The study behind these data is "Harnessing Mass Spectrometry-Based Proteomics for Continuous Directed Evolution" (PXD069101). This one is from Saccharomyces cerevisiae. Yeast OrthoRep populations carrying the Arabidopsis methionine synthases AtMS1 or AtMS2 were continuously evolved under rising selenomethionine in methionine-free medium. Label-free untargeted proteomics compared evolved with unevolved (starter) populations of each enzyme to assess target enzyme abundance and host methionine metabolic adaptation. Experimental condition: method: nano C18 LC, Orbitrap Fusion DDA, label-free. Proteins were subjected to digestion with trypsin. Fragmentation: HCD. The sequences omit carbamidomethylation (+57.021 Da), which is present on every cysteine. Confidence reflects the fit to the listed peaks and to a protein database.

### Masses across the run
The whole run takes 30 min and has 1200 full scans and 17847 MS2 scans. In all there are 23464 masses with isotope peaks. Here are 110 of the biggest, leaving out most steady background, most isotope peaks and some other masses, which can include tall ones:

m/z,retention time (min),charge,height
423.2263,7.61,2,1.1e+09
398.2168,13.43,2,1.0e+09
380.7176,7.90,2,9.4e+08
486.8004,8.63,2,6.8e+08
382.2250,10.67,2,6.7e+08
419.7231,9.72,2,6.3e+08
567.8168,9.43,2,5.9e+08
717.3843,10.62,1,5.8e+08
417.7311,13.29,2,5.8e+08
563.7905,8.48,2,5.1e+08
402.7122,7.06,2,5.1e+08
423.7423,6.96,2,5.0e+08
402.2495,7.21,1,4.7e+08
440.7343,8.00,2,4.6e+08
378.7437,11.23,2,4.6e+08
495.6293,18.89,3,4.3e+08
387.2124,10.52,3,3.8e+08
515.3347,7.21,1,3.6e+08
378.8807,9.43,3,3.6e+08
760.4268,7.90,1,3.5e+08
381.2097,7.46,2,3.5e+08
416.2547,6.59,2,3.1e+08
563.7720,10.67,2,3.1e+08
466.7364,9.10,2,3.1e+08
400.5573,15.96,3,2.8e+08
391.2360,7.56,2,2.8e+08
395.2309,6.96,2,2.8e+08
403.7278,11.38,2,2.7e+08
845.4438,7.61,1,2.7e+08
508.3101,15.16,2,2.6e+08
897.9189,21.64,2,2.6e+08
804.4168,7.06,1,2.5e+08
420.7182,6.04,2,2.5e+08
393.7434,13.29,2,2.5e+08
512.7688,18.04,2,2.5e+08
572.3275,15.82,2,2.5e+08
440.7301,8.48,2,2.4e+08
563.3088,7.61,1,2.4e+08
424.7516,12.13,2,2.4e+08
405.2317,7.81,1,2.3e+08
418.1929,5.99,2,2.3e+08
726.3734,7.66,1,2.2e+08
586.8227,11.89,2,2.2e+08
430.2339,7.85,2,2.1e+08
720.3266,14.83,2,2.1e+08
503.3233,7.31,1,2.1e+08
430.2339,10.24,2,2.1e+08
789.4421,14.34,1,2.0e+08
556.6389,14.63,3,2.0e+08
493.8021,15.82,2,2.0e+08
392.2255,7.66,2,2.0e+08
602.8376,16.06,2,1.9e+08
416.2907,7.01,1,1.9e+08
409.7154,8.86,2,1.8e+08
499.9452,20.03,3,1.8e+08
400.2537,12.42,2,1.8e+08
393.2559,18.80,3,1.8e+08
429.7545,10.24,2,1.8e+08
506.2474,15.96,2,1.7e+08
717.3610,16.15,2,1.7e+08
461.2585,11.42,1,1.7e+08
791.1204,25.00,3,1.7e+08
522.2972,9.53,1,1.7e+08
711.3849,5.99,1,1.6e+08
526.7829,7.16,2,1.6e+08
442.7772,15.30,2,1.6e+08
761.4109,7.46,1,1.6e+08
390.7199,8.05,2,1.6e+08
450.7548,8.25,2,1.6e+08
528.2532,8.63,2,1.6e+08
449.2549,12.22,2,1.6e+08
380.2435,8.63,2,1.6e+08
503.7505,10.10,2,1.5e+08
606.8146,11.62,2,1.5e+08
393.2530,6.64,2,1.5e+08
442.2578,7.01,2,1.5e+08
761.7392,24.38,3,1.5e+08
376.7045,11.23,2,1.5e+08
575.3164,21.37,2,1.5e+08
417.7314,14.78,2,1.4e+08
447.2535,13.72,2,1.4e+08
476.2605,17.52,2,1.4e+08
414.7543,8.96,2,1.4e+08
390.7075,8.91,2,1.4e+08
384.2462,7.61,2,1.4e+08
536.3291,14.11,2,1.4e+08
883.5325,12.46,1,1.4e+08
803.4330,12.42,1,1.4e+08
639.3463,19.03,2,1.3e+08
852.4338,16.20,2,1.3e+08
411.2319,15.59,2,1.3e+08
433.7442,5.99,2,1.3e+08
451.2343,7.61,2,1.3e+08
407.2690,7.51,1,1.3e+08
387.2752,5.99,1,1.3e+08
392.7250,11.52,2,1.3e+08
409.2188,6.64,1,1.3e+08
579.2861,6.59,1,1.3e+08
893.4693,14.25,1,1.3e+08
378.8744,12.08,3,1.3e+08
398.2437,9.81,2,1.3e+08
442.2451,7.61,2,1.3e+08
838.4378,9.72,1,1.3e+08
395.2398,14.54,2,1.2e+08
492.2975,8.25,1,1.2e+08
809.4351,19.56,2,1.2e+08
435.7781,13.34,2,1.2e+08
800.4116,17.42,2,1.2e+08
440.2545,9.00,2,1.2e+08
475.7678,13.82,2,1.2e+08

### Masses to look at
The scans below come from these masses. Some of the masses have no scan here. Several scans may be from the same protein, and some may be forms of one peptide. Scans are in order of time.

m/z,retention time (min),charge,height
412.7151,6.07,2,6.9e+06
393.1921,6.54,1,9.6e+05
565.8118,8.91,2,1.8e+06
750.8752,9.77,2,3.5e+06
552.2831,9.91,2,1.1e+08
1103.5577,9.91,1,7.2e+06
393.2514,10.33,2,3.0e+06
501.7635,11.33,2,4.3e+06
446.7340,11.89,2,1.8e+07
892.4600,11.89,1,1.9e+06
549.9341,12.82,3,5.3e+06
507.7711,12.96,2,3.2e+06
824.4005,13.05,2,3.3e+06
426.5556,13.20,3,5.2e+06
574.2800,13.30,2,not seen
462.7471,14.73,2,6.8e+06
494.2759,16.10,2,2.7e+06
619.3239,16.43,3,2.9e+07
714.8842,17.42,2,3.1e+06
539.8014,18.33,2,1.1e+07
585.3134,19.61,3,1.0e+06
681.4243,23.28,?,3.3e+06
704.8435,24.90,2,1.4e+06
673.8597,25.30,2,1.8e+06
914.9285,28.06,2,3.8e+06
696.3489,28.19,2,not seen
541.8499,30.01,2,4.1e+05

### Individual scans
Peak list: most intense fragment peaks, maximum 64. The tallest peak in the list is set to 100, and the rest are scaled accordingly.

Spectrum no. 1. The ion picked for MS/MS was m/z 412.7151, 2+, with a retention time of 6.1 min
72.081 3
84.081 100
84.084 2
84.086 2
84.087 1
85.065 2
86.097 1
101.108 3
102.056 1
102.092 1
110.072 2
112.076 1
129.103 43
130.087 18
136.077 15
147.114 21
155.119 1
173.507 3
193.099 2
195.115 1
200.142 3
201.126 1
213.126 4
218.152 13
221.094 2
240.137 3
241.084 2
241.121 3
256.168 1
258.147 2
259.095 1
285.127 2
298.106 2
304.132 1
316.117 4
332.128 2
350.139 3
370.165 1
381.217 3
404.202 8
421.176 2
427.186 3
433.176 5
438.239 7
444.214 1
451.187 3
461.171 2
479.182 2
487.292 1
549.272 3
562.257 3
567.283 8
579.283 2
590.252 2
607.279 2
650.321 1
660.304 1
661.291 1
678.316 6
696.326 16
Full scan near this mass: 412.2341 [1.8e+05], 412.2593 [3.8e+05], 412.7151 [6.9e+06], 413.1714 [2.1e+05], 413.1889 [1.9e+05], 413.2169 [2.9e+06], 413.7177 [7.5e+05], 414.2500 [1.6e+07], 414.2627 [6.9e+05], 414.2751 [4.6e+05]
Assignments: 84.081 (immonium K-NH3) | 101.108 (a1) | 102.056 (immonium E) | 129.103 (y1-H2O) | 130.087 (y1-NH3) | 136.077 (immonium Y) | 147.114 (y1) | 193.099 (int. GY-CO) | 200.142 (y2-H2O) | 201.126 (y2-NH3) | 218.152 (y2) | 221.094 (int. GY) | 240.137 (b2-H2O) | 241.084 (int. EE-H2O) | 241.121 (b2-NH3) | 258.147 (b2) | 259.095 (int. EE) | 298.106 (int. EEG-H2O) | 316.117 (int. EEG) | 332.128 (int. EGY-H2O) | 350.139 (int. EGY) | 370.165 (b3-NH3) | 381.217 (y3) | 404.202 (parent-NH3++) | 421.176 (int. EGYA) | 427.186 (b4-NH3) | 438.239 (y4) | 444.214 (b4) | 479.182 (int. EEGY) | 549.272 (y5-H2O) | 567.283 (y5) | 579.283 (a5) | 590.252 (b5-NH3) | 607.279 (b5) | 650.321 (a6) | 660.304 (b6-H2O) | 661.291 (b6-NH3) | 678.316 (b6) | 696.326 (y6)
Sequence: KEEGYAK
Confidence: 0.99
Source protein: ADP,ATP carrier protein 2 (PET9, P18239)

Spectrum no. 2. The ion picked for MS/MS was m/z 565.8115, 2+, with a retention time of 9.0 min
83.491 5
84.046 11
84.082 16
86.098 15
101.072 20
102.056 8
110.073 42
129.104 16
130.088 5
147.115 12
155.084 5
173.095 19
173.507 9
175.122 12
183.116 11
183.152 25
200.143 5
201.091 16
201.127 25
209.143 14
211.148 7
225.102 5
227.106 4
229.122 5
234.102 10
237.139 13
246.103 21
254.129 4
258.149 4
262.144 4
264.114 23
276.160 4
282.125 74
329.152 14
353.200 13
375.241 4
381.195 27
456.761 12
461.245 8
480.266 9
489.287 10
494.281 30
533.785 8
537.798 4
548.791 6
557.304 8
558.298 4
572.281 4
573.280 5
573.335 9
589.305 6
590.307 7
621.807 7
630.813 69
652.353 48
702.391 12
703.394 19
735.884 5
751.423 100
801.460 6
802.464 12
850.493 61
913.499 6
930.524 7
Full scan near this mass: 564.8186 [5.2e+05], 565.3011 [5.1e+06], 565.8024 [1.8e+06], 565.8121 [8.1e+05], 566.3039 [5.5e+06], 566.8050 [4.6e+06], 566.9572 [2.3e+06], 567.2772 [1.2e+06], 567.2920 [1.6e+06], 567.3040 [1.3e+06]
Assignments: 84.082 (immonium K-NH3) | 86.098 (immonium L/I) | 130.088 (y1-NH3) | 147.115 (y1) | 227.106 (b2-NH3) | 262.144 (y2) | 557.304 (parent-NH3++) | 558.298 (b5) | 573.335 (y5)
Sequence: KDTNVPTLDK
Confidence: 0.90
Source protein: Protein ARG5,6, mitochondrial (ARG5,6, Q01217)

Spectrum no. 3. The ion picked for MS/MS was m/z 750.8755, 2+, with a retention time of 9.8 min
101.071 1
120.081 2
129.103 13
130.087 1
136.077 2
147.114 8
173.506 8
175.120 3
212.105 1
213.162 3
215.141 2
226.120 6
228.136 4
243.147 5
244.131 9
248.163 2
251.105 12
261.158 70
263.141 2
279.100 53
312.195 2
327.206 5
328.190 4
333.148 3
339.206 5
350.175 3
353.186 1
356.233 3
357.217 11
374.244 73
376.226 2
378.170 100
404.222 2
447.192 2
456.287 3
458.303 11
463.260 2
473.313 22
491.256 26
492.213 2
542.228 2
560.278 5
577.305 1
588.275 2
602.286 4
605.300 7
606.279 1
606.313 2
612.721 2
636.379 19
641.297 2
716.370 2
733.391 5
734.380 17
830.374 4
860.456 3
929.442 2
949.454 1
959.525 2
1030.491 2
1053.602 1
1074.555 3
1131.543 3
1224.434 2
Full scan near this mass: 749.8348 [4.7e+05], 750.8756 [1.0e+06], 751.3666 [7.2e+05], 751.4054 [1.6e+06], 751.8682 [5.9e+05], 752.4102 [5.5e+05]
Assignments: 129.103 (y1-H2O) | 130.087 (y1-NH3) | 147.114 (y1) | 542.228 (b5) | 606.313 (y11++) | 641.297 (b6) | 860.456 (y8) | 959.525 (y9) | 1074.555 (y10)
Sequence: STTHDVGEISNNVK
Confidence: 0.75
Alternatives: STTHDVGEISNVNK, 0.10
These differ by one swap of neighbours.
Source protein: Myosin tail region-interacting protein MTI1 (BBC1, P47068), if the peptide is right

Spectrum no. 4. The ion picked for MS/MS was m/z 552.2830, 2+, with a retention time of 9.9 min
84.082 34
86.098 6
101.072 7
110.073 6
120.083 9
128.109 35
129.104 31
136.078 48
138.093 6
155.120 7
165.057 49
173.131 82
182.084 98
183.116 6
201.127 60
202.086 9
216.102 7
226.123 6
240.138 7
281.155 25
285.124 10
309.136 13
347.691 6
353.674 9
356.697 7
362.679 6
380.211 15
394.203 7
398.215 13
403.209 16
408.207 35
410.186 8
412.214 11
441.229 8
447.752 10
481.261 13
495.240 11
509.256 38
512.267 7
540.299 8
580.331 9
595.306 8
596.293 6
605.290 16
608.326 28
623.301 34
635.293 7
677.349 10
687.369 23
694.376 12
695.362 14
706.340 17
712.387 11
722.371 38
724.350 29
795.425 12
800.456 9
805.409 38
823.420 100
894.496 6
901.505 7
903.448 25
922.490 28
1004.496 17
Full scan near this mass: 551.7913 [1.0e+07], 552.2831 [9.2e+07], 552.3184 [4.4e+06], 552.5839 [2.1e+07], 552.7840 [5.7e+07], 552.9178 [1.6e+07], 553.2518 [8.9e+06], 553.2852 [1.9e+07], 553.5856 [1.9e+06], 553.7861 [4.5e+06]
Assignments: 101.072 (immonium Q) | 110.073 (immonium H) | 136.078 (immonium Y) | 173.131 (a2) | 182.084 (y1) | 183.116 (b2-H2O) | 201.127 (b2) | 216.102 (int. SQ) | 240.138 (b3-H2O) | 281.155 (y2) | 309.136 (int. GGGH) | 403.209 (b9-H2O++) | 412.214 (b9++) | 481.261 (a6) | 509.256 (b6) | 580.331 (a7) | 608.326 (b7) | 677.349 (b8-H2O) | 695.362 (b8) | 795.425 (a9) | 805.409 (b9-H2O) | 823.420 (b9) | 894.496 (a10) | 903.448 (y9) | 922.490 (b10) | 1004.496 (y10)
Sequence: VTGGGHVSQVY
Confidence: 0.99
Source protein: Small ribosomal subunit protein uS9A (RPS16A, P0CX51)

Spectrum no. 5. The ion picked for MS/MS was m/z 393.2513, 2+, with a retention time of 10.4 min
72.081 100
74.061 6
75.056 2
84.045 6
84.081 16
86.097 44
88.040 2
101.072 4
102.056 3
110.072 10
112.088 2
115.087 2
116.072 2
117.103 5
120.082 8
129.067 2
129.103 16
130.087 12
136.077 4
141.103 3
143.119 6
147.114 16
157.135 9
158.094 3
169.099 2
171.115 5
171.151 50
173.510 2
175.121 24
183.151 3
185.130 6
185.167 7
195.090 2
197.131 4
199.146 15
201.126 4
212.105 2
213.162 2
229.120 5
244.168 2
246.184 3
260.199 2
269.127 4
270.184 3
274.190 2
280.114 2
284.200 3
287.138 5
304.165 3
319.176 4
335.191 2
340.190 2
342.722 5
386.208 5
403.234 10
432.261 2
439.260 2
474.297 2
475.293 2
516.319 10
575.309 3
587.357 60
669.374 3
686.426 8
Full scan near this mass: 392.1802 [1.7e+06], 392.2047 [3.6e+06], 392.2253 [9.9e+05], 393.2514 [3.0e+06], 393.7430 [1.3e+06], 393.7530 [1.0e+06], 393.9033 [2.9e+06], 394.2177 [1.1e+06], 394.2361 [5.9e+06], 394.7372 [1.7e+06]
Assignments: 72.081 (immonium V) | 84.045 (immonium E-H2O) | 86.097 (immonium L/I) | 102.056 (immonium E) | 112.088 (immonium R-NH3) | 143.119 (int. VA-CO) | 157.135 (int. AI-CO) | 158.094 (y1-NH3) | 171.115 (int. VA) | 171.151 (a2) | 175.121 (y1) | 185.130 (int. AI) | 185.167 (int. IV-CO) | 199.146 (b2) | 201.126 (int. VE-CO) | 213.162 (int. IV) | 229.120 (int. VE) | 270.184 (b3) | 284.200 (int. VAI) | 287.138 (y2-NH3) | 304.165 (y2) | 386.208 (y3-NH3) | 403.234 (y3) | 516.319 (y4) | 587.357 (y5) | 686.426 (y6)
Sequence: VVAIVER
Confidence: 0.99
Source protein: Protein FMP52, mitochondrial (FMP52, P40008)

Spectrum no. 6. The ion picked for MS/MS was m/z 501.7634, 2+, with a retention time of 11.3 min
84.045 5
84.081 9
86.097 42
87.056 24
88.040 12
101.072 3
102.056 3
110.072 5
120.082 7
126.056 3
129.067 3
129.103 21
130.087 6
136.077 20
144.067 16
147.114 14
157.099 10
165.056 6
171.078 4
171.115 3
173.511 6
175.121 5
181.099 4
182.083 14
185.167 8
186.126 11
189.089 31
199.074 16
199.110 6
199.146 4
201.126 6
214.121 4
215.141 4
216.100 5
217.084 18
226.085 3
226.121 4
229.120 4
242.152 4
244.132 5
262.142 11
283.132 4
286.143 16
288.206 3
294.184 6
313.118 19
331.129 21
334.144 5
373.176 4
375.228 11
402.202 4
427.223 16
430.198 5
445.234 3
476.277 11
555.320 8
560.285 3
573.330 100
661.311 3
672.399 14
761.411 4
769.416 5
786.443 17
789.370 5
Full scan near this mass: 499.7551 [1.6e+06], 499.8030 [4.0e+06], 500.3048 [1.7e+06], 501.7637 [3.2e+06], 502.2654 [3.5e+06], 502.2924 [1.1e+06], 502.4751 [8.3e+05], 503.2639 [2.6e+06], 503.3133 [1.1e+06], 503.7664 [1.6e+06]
Relative to scan 2, the neutral mass is about 128.10 Da lighter. The peaks in common include scan 2's y1, y2 and y5. Shifted by that mass: that scan's b5 to 430.198 (b4 here).
Assignments: 84.081 (immonium K-NH3) | 86.097 (immonium L/I) | 87.056 (immonium N) | 88.040 (a1) | 129.103 (y1-H2O) | 130.087 (y1-NH3) | 147.114 (y1) | 171.115 (int. PT-CO) | 181.099 (int. PT-H2O) | 186.126 (int. NV-CO) | 189.089 (a2) | 199.074 (b2-H2O) | 199.110 (int. PT) | 201.126 (int. LD-CO) | 214.121 (int. NV) | 215.141 (int. TL) | 216.100 (int. TN) | 217.084 (b2) | 229.120 (int. LD) | 244.132 (y2-H2O) | 262.142 (y2) | 313.118 (b3-H2O) | 331.129 (b3) | 375.228 (y3) | 402.202 (a4) | 427.223 (int. PTLD) | 430.198 (b4) | 476.277 (y4) | 555.320 (y5-H2O) | 573.330 (y5) | 672.399 (y6) | 769.416 (y7-NH3) | 786.443 (y7)
Sequence: DTNVPTLDK
Confidence: 0.99
Source protein: Protein ARG5,6, mitochondrial (ARG5,6, Q01217)

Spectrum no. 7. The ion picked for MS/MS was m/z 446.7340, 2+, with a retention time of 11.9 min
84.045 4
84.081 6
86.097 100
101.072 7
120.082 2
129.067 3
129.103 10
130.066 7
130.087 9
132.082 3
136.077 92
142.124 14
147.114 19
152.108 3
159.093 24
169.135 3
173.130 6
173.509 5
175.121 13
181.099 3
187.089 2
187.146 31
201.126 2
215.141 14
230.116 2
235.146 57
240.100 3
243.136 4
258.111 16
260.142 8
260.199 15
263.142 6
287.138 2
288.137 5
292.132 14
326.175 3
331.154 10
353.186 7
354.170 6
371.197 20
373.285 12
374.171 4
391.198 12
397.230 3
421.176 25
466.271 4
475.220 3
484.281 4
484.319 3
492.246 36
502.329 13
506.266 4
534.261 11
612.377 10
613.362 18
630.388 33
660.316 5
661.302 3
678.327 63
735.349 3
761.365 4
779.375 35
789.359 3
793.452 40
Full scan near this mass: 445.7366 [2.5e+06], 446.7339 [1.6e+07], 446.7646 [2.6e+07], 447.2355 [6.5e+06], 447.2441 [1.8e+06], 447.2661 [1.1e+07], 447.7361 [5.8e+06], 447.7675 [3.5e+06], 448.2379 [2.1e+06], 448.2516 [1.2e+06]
Assignments: 84.045 (immonium E-H2O) | 86.097 (immonium L/I) | 159.093 (immonium W) | 175.121 (y1) | 187.146 (a2) | 215.141 (b2) | 287.138 (y2-NH3) | 331.154 (y5-NH3++) | 374.171 (y3-NH3) | 391.198 (y3) | 475.220 (y4-NH3) | 492.246 (y4) | 660.316 (y5-H2O) | 661.302 (y5-NH3) | 678.327 (y5) | 761.365 (y6-H2O) | 779.375 (y6)
Sequence: ITWTSER
Confidence: 0.99
Source protein: NADP-specific glutamate dehydrogenase 1 (GDH1, P07262)
Probable second peptide in the scan: VYQEIIK [z=2] - 147.114 (y1) | 260.199 (y2) | 263.142 (b2) | 373.285 (y3) | 502.329 (y4) | 630.388 (y5) | 793.452 (y6)

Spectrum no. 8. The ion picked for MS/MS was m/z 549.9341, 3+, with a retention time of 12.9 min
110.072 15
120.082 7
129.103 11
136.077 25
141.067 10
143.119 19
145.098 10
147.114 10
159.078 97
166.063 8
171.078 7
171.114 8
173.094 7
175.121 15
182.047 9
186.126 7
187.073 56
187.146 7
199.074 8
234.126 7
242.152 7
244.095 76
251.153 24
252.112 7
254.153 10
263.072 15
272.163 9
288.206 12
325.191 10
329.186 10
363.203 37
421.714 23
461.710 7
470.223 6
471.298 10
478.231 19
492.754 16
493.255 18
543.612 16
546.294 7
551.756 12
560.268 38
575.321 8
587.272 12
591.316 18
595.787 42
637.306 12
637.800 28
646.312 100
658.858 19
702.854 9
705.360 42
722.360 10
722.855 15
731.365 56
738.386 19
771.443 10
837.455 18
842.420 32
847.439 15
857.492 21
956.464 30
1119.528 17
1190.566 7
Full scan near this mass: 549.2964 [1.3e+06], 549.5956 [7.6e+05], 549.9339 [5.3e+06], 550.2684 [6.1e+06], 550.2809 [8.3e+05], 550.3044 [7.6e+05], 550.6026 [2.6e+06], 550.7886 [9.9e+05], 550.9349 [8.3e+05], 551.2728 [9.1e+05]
Assignments: 110.072 (immonium H) | 136.077 (immonium Y) | 143.119 (int. GL-CO) | 145.098 (int. TA-CO) | 159.078 (a2) | 171.114 (int. GL) | 173.094 (int. TA) | 175.121 (y1) | 187.073 (b2) | 242.152 (int. AGL) | 244.095 (b3) | 252.112 (int. NH) | 254.153 (int. GLT-H2O) | 272.163 (int. GLT) | 363.203 (y3) | 421.714 (y7++) | 470.223 (y8-NH3++) | 478.231 (y4) | 551.756 (y9-NH3++) | 560.268 (y9++) | 587.272 (y10-NH3++) | 591.316 (y5) | 595.787 (y10++) | 637.306 (y11-H2O++) | 637.800 (y11-NH3++) | 646.312 (y11++) | 702.854 (y12++) | 705.360 (y6) | 722.360 (y13-H2O++) | 722.855 (y13-NH3++) | 731.365 (y13++) | 842.420 (y7) | 956.464 (y8) | 1119.528 (y9) | 1190.566 (y10)
Sequence: DAGLTAYNHNIDTSR
Confidence: 0.99
Source protein: Biotin synthase, mitochondrial (BIO2, P32451)

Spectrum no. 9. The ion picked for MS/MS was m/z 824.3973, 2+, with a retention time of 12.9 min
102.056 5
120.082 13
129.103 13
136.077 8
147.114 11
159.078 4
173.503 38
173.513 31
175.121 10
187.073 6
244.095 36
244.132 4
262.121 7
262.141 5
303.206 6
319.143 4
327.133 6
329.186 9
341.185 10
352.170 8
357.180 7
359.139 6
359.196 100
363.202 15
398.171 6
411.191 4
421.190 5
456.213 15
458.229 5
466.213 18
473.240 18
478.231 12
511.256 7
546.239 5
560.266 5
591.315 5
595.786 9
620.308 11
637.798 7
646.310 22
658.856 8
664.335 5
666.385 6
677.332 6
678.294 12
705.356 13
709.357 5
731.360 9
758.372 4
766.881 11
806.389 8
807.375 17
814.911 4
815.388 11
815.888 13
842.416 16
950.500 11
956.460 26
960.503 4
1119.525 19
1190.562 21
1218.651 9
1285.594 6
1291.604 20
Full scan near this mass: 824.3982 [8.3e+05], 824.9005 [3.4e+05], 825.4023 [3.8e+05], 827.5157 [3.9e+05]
Same neutral mass as scan 8, at another charge and at about the same time. Shared peaks include that scan's y7, y8, y9, y9++, y10, y10++, y11++ and y13++.
Assignments: 136.077 (immonium Y) | 159.078 (a2) | 175.121 (y1) | 187.073 (b2) | 244.095 (b3) | 329.186 (a4) | 357.180 (b4) | 363.202 (y3) | 458.229 (b5) | 478.231 (y4) | 511.256 (b6-H2O) | 560.266 (y9++) | 591.315 (y5) | 595.786 (y10++) | 637.798 (y11-NH3++) | 646.310 (y11++) | 705.356 (y6) | 731.360 (y13++) | 758.372 (y14-NH3++) | 766.881 (y14++) | 815.388 (parent-H2O++) | 815.888 (parent-NH3++) | 842.416 (y7) | 956.460 (y8) | 1119.525 (y9) | 1190.562 (y10) | 1285.594 (b12) | 1291.604 (y11)
Sequence: DAGLTAYNHNIDTSR
Confidence: 0.99
Source protein: Biotin synthase, mitochondrial (BIO2, P32451)

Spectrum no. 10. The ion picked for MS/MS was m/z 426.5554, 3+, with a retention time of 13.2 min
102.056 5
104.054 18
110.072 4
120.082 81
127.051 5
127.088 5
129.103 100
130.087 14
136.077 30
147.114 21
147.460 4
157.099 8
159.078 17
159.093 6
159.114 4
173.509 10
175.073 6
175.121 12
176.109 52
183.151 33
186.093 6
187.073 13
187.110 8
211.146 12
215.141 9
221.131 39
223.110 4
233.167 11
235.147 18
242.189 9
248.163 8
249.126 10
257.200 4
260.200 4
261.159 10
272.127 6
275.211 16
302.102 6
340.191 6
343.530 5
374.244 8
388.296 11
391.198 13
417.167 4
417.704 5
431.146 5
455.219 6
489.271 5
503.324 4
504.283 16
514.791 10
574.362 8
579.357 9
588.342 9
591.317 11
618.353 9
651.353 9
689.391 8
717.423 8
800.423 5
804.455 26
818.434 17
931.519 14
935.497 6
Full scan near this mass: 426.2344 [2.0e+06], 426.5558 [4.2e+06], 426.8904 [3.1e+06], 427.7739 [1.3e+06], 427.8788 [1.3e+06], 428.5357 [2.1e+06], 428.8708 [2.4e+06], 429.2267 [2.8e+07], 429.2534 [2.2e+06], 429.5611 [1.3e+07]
Assignments: 104.054 (immonium M) | 129.103 (a2) | 130.087 (y1-NH3) | 147.114 (y1) | 157.099 (b2) | 257.200 (y2-H2O) | 272.127 (b3) | 275.211 (y2) | 388.296 (y3) | 417.167 (int. SVDD) | 503.324 (y4) | 618.353 (y5) | 717.423 (y6) | 804.455 (y7) | 935.497 (y8)
Sequence: GVDAMSVDDLKK
Confidence: 0.99
Source protein: Large ribosomal subunit protein uL1A (RPL1A, P0CX43)

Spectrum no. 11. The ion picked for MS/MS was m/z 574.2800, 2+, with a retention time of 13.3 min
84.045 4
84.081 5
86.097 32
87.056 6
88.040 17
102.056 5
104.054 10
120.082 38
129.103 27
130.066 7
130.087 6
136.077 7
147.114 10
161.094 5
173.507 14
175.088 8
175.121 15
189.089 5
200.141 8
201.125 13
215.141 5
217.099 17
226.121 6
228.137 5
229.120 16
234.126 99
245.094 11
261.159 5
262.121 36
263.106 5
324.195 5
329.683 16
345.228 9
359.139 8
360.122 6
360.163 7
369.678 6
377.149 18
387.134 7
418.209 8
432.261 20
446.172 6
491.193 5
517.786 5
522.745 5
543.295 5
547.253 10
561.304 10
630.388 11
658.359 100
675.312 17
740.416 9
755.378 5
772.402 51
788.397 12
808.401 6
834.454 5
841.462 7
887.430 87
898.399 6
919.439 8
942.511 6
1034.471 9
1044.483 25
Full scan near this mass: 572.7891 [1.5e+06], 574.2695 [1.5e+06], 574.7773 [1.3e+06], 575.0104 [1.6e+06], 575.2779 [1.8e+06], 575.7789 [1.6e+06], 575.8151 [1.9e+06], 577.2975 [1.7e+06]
Assignments: 84.045 (immonium E-H2O) | 86.097 (immonium L/I) | 88.040 (immonium D) | 102.056 (immonium E) | 104.054 (immonium M) | 175.121 (y1) | 201.125 (a2) | 229.120 (b2) | 360.163 (b3) | 418.209 (y4) | 547.253 (y5) | 675.312 (y6) | 788.397 (y7) | 919.439 (y8) | 1034.471 (y9)
Sequence: IDMLQEGGER
Confidence: 0.99
Source protein: Vacuolar protein sorting-associated protein 21 (VPS21, P36017)

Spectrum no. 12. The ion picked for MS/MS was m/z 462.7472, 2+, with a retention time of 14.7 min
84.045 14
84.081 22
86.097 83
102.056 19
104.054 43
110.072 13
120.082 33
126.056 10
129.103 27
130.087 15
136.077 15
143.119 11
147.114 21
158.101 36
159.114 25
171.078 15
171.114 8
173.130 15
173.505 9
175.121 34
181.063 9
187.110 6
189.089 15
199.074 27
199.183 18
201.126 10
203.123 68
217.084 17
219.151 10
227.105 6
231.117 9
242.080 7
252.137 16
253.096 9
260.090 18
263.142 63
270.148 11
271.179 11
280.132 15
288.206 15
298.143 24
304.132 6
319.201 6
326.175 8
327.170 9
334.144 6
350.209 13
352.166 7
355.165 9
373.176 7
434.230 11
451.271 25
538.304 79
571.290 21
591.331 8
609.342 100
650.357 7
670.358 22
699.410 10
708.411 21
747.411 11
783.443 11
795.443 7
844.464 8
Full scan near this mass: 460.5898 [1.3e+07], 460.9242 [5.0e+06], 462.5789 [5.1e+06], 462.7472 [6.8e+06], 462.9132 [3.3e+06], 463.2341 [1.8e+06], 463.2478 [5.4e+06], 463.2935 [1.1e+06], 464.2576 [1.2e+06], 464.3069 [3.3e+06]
Assignments: 84.045 (immonium E-H2O) | 86.097 (immonium L/I) | 102.056 (a1) | 136.077 (immonium Y) | 175.121 (y1) | 189.089 (a2) | 199.074 (b2-H2O) | 217.084 (b2) | 271.179 (y2-NH3) | 288.206 (y2) | 298.143 (b3-H2O) | 451.271 (y3) | 538.304 (y4) | 591.331 (y5-H2O) | 609.342 (y5) | 708.411 (y6) | 795.443 (y7)
Sequence: ESVASYLR
Confidence: 0.99
Source protein: Protein ARG5,6, mitochondrial (ARG5,6, Q01217)

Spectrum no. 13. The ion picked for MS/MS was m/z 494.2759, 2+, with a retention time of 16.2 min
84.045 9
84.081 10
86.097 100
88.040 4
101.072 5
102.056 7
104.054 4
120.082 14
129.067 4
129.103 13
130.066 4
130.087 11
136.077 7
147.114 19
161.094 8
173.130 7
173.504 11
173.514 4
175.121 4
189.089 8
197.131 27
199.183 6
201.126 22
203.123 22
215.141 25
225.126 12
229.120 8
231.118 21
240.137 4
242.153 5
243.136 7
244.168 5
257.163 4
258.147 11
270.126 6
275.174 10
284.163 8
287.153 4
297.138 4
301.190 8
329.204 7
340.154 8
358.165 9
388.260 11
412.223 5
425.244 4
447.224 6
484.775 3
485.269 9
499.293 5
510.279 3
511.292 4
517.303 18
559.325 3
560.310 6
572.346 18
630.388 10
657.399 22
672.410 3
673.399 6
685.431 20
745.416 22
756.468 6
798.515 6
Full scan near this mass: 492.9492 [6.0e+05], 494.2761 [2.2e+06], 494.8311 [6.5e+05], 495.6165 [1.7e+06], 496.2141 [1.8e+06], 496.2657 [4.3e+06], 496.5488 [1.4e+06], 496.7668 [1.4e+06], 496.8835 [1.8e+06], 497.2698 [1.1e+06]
Assignments: 84.045 (immonium E-H2O) | 84.081 (immonium K-NH3) | 86.097 (immonium L/I) | 88.040 (immonium D) | 101.072 (immonium Q) | 102.056 (a1) | 129.103 (y1-H2O) | 130.087 (y1-NH3) | 147.114 (y1) | 201.126 (int. LD-CO) | 215.141 (a2) | 225.126 (b2-H2O) | 229.120 (int. LD) | 242.153 (int. LQ) | 243.136 (b2) | 257.163 (y2-H2O) | 258.147 (y2-NH3) | 275.174 (y2) | 340.154 (b3-H2O) | 358.165 (b3) | 388.260 (y3) | 485.269 (parent-H2O++) | 499.293 (y4-H2O) | 517.303 (y4) | 630.388 (y5) | 745.416 (y6)
Sequence: ELDLELQK
Confidence: 0.99
Source protein: Diphosphomevalonate decarboxylase (MVD1, P32377)

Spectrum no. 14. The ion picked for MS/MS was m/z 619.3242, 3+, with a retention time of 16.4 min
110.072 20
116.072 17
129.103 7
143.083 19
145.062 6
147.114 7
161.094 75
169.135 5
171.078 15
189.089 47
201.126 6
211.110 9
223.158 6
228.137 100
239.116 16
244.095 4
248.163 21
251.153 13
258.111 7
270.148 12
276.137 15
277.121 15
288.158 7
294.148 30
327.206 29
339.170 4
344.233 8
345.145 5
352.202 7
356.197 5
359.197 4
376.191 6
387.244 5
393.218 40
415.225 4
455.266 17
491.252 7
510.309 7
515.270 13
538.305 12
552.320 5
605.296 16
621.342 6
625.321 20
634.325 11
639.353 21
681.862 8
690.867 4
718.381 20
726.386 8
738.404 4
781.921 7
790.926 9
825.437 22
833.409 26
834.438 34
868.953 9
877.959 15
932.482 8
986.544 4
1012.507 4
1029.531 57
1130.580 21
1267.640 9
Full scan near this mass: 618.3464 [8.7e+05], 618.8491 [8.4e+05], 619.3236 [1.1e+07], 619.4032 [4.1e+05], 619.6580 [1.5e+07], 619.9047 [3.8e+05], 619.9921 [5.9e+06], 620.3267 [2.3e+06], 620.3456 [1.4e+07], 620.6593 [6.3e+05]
Assignments: -
Sequence: not identified

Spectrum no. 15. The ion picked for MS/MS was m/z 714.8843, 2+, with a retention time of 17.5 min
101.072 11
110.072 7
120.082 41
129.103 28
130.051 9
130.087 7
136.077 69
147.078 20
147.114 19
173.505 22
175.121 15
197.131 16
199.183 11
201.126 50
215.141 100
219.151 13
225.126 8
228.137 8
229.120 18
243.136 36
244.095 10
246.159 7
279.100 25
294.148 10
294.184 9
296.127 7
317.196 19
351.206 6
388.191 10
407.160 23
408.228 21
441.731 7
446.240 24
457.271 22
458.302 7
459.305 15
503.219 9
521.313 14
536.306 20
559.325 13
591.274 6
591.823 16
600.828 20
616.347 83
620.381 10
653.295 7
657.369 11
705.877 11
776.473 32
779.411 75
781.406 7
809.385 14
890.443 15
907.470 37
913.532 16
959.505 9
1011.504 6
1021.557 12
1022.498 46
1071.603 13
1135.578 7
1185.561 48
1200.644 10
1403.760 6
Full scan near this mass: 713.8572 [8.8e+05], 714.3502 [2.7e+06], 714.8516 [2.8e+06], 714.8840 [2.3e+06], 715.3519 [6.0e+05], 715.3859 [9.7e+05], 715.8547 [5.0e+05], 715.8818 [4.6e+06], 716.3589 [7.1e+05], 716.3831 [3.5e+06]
Assignments: 110.072 (immonium H) | 120.082 (immonium F) | 129.103 (y1-H2O) | 130.087 (y1-NH3) | 147.114 (y1) | 201.126 (a2) | 228.137 (int. IGG) | 229.120 (b2) | 294.184 (y2) | 351.206 (y3) | 408.228 (y4) | 457.271 (y9++) | 521.313 (y5) | 536.306 (y11++) | 591.823 (y12-H2O++) | 600.828 (y12++) | 620.381 (y6) | 653.295 (b6) | 657.369 (y13++) | 705.877 (parent-H2O++) | 776.473 (y8) | 809.385 (b8) | 890.443 (b9-H2O) | 913.532 (y9) | 1071.603 (y11) | 1135.578 (b12) | 1200.644 (y12)
Sequence: DIEGTHGVVIGGFK
Confidence: 0.99
Source protein: Protein ARG5,6, mitochondrial (ARG5,6, Q01217)

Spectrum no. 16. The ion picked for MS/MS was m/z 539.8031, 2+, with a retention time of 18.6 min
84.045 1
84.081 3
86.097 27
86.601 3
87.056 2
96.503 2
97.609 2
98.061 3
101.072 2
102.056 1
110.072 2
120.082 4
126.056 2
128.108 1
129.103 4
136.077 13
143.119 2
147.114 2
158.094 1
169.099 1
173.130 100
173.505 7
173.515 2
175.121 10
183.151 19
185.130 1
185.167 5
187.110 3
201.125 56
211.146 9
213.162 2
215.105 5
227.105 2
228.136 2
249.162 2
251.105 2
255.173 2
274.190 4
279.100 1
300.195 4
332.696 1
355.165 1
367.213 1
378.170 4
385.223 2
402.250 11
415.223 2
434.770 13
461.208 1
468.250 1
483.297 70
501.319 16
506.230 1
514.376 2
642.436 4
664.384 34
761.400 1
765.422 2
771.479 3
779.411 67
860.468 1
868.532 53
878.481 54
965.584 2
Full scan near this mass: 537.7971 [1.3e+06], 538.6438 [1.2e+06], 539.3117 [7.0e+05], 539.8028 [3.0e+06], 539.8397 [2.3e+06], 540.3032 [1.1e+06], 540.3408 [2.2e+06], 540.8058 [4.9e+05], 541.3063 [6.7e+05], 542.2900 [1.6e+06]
Assignments: 84.045 (immonium Q-NH3) | 86.097 (immonium L/I) | 101.072 (immonium Q) | 136.077 (immonium Y) | 158.094 (y1-NH3) | 173.130 (a2) | 175.121 (y1) | 185.167 (int. LV-CO) | 187.110 (int. VD-CO) | 201.125 (b2) | 213.162 (int. LV) | 215.105 (int. VD) | 228.136 (int. VQ) | 251.105 (int. DY-CO) | 274.190 (y2) | 279.100 (int. DY) | 300.195 (b3) | 332.696 (y5++) | 378.170 (int. VDY) | 385.223 (y3-NH3) | 402.250 (y3) | 415.223 (b4) | 501.319 (y4) | 506.230 (int. DYVQ) | 664.384 (y5) | 761.400 (y6-H2O) | 779.411 (y6) | 860.468 (y7-H2O) | 878.481 (y7)
Sequence: SLVDYVQVR
Confidence: 0.99
Source protein: Small ribosomal subunit protein uS7 (RPS5, P26783)

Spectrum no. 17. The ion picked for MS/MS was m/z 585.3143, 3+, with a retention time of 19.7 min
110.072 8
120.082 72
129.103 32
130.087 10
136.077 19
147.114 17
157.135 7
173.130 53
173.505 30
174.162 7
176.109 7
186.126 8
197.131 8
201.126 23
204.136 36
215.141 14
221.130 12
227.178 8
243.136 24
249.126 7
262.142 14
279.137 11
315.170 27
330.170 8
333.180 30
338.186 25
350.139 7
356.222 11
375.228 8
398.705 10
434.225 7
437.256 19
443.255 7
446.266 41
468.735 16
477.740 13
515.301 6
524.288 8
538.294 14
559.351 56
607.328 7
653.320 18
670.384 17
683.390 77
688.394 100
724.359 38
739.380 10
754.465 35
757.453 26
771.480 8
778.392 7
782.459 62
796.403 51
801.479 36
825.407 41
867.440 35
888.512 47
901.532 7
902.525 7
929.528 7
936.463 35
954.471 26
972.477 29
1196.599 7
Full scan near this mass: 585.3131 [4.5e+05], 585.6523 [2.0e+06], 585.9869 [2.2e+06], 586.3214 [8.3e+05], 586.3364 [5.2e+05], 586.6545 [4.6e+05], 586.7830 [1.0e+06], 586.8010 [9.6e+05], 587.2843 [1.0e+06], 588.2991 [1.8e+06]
Assignments: 120.082 (immonium F) | 129.103 (y1-H2O) | 130.087 (y1-NH3) | 136.077 (immonium Y) | 147.114 (y1) | 262.142 (y2) | 350.139 (int. ADY) | 375.228 (y3) | 477.740 (y8-H2O++) | 538.294 (y4) | 653.320 (y5) | 683.390 (b7) | 724.359 (y6) | 754.465 (a8) | 782.459 (b8) | 825.407 (y7) | 901.532 (a9) | 929.528 (b9) | 954.471 (y8-H2O) | 972.477 (y8)
Sequence: ARPITSGVFTADYLDK
Confidence: 0.99
Source protein: Protein ARG5,6, mitochondrial (ARG5,6, Q01217)

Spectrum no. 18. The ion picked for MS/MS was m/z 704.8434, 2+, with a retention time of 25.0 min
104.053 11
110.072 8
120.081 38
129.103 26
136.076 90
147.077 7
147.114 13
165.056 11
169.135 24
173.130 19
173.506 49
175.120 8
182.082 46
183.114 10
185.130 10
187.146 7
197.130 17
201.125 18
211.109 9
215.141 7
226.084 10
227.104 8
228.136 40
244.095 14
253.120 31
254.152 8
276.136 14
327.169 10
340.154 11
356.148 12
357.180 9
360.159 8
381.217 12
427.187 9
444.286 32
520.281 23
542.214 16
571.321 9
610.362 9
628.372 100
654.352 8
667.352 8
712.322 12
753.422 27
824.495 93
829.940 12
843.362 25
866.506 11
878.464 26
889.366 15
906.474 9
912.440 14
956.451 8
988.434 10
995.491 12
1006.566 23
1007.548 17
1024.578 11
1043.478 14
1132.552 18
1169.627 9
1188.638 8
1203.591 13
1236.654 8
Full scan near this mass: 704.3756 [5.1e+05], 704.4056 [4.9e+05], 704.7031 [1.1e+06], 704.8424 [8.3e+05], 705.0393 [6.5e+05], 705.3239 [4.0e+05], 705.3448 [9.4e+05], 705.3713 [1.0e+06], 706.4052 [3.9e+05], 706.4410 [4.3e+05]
Assignments: 104.053 (immonium M) | 136.076 (immonium Y) | 173.130 (a2) | 182.082 (y1) | 183.114 (b2-H2O) | 201.125 (b2) | 253.120 (y2) | 356.148 (int. PEE) | 357.180 (int. ADLG) | 427.187 (int. PEEA) | 542.214 (int. PEEAD) | 667.352 (y6) | 912.440 (b9) | 1043.478 (b10)
Sequence: VTPEEADLGMIAY
Confidence: 0.90
Source protein: ATP-dependent 6-phosphofructokinase subunit beta (PFK2, P16862)

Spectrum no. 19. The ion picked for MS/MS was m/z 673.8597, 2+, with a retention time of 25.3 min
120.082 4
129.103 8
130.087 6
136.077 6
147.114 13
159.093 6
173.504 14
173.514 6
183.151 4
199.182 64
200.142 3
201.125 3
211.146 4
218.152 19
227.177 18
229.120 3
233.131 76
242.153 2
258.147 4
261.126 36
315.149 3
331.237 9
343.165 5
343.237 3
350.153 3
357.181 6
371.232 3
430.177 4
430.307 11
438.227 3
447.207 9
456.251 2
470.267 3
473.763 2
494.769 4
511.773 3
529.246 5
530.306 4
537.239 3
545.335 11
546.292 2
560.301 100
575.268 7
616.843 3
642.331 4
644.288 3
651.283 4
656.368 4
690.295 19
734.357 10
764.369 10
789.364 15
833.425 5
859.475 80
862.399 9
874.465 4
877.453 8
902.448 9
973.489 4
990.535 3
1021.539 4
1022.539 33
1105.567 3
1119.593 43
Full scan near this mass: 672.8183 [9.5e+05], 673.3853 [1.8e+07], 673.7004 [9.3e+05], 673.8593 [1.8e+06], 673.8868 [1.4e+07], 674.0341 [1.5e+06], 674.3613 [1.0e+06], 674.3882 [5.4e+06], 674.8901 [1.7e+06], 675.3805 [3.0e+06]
Assignments: 129.103 (y1-H2O) | 130.087 (y1-NH3) | 147.114 (y1) | 242.153 (b3) | 357.181 (b4) | 470.267 (b5) | 537.239 (y5) | 651.283 (y6) | 764.369 (y7) | 877.453 (y8) | 990.535 (y9) | 1105.567 (y10)
Sequence: GALDLILNSGMDK
Confidence: 0.90
Source protein: Coatomer subunit zeta (RET3, P53600)

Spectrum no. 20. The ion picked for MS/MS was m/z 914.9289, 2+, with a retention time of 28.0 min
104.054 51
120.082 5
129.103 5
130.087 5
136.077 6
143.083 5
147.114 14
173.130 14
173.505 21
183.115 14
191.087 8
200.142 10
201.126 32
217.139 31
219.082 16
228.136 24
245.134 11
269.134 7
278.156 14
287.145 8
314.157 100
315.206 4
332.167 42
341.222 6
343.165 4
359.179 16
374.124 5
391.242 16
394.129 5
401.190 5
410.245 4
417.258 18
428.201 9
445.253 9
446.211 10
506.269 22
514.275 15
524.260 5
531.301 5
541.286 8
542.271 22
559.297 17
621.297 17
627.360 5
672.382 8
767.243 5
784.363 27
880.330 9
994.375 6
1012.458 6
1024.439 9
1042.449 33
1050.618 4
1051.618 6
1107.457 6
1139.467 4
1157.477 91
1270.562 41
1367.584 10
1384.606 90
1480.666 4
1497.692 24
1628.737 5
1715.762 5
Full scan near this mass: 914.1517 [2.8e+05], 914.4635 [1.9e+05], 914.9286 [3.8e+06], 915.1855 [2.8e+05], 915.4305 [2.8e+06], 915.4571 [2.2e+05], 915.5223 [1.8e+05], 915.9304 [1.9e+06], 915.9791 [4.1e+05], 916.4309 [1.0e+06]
Assignments: 104.054 (immonium M) | 129.103 (y1-H2O) | 130.087 (y1-NH3) | 136.077 (immonium Y) | 147.114 (y1) | 173.130 (a2) | 183.115 (b2-H2O) | 191.087 (int. SM-CO) | 200.142 (int. IN-CO) | 201.126 (b2) | 217.139 (int. MI-CO) | 219.082 (int. SM) | 228.136 (int. IN) | 245.134 (int. MI) | 278.156 (y2) | 314.157 (b3-H2O) | 332.167 (b3) | 341.222 (int. INL) | 343.165 (int. NLD) | 359.179 (int. MIN) | 374.124 (int. DEE) | 391.242 (y3) | 394.129 (int. YDD) | 417.258 (a4) | 445.253 (b4) | 446.211 (int. SMIN) | 506.269 (y4) | 531.301 (a5) | 541.286 (b5-H2O) | 542.271 (b5-NH3) | 559.297 (b5) | 621.297 (y5) | 672.382 (b6) | 784.363 (y6) | 1024.439 (y8-H2O) | 1042.449 (y8) | 1139.467 (y9-H2O) | 1157.477 (y9) | 1270.562 (y10) | 1367.584 (y11-NH3) | 1384.606 (y11) | 1480.666 (y12-NH3) | 1497.692 (y12) | 1628.737 (y13) | 1715.762 (y14)
Sequence: ISMINLDEEYDDLMK
Confidence: 0.99
Source protein: Protein ARG5,6, mitochondrial (ARG5,6, Q01217)

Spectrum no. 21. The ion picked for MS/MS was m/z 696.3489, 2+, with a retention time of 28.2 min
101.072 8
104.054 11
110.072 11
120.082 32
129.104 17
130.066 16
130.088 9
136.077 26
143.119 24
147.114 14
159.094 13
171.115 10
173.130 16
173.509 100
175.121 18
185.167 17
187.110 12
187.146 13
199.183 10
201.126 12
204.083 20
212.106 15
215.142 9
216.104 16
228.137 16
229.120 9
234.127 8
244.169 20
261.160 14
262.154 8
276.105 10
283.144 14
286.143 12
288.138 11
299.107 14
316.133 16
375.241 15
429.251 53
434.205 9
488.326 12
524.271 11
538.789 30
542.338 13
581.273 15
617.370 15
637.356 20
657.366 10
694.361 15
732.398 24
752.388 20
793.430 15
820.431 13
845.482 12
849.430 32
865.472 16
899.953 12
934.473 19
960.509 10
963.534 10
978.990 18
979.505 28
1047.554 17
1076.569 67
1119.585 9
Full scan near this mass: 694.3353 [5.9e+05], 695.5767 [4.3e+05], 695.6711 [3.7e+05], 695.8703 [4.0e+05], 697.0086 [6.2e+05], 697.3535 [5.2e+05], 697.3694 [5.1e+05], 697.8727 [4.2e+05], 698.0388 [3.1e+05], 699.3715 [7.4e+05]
Assignments: 104.054 (immonium M) | 120.082 (immonium F) | 159.094 (immonium W) | 175.121 (y1) | 288.138 (a2) | 316.133 (b2) | 524.271 (y4) | 538.789 (y9++) | 637.356 (y5) | 752.388 (y6) | 865.472 (y7) | 1076.569 (y9)
Sequence: WEPNLDLFMAR
Confidence: 0.99
Source protein: Endoplasmic oxidoreductin-1 (ERO1, Q03103)

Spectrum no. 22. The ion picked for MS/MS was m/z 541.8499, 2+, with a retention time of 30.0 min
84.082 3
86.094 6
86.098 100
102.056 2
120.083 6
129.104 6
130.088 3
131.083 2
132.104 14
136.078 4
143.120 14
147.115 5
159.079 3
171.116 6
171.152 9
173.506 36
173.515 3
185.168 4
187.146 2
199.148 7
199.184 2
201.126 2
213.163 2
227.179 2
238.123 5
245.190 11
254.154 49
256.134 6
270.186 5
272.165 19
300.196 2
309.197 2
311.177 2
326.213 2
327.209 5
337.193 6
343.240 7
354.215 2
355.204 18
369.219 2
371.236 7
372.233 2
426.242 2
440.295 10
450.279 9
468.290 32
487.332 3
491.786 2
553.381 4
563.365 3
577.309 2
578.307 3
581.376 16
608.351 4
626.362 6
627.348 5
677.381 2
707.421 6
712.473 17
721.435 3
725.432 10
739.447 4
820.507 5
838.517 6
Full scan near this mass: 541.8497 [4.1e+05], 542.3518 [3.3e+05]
Assignments: 86.098 (immonium L/I) | 131.083 (a2) | 132.104 (y1) | 159.079 (b2) | 185.168 (int. LV-CO) | 201.126 (int. SL) | 213.163 (int. LV) | 227.179 (y2-H2O) | 238.123 (int. PGT-H2O) | 245.190 (y2) | 254.154 (b3-H2O) | 256.134 (int. PGT) | 272.165 (b3) | 300.196 (int. SLV) | 343.240 (a4) | 355.204 (int. VPGT) | 371.236 (b4) | 440.295 (a5) | 450.279 (b5-H2O) | 468.290 (b5) | 581.376 (int. PGTVLI) | 608.351 (b7-H2O) | 626.362 (b7) | 707.421 (b8-H2O) | 712.473 (y7) | 725.432 (b8) | 820.507 (b9-H2O) | 838.517 (b9)
Sequence: ASLVPGTVLIL
Confidence: 0.99
Source protein: Large ribosomal subunit protein eL6A (RPL6A, Q02326) (or a close relative)

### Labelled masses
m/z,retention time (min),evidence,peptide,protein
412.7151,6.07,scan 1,KEEGYAK,PET9
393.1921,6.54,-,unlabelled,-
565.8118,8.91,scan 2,KDTNVPTLDK,"ARG5,6"
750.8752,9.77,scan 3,STTHDVGEISNNVK (uncertain),"BBC1, if the peptide is right"
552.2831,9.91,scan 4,VTGGGHVSQVY,RPS16A
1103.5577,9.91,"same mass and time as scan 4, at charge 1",VTGGGHVSQVY,RPS16A
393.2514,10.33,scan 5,VVAIVER,FMP52
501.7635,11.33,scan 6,DTNVPTLDK,"ARG5,6"
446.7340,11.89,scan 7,ITWTSER,GDH1
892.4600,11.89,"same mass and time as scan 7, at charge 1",ITWTSER,GDH1
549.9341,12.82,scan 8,DAGLTAYNHNIDTSR,BIO2
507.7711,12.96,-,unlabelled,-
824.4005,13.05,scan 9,DAGLTAYNHNIDTSR,BIO2
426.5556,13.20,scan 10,GVDAMSVDDLKK,RPL1A
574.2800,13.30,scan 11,IDMLQEGGER,VPS21
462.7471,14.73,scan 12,ESVASYLR,"ARG5,6"
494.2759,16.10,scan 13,ELDLELQK,MVD1
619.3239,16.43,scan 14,unlabelled,-
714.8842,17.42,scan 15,DIEGTHGVVIGGFK,"ARG5,6"
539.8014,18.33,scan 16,SLVDYVQVR,RPS5
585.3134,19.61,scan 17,ARPITSGVFTADYLDK,"ARG5,6"
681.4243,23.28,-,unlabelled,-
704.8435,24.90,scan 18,VTPEEADLGMIAY,PFK2
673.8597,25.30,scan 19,GALDLILNSGMDK,RET3
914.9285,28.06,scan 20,ISMINLDEEYDDLMK,"ARG5,6"
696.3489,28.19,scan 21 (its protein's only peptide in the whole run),WEPNLDLFMAR,ERO1 (rests on one peptide)
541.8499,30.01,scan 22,ASLVPGTVLIL,RPL6A (or a close relative)

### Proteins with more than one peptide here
- Scans 2, 6, 12, 15, 17 and 20: 6 peptides of Protein ARG5,6, mitochondrial (ARG5,6, Q01217). These scans cover residues 190-205, 284-298, 384-391, 414-423 and 801-814 of its 863 residues.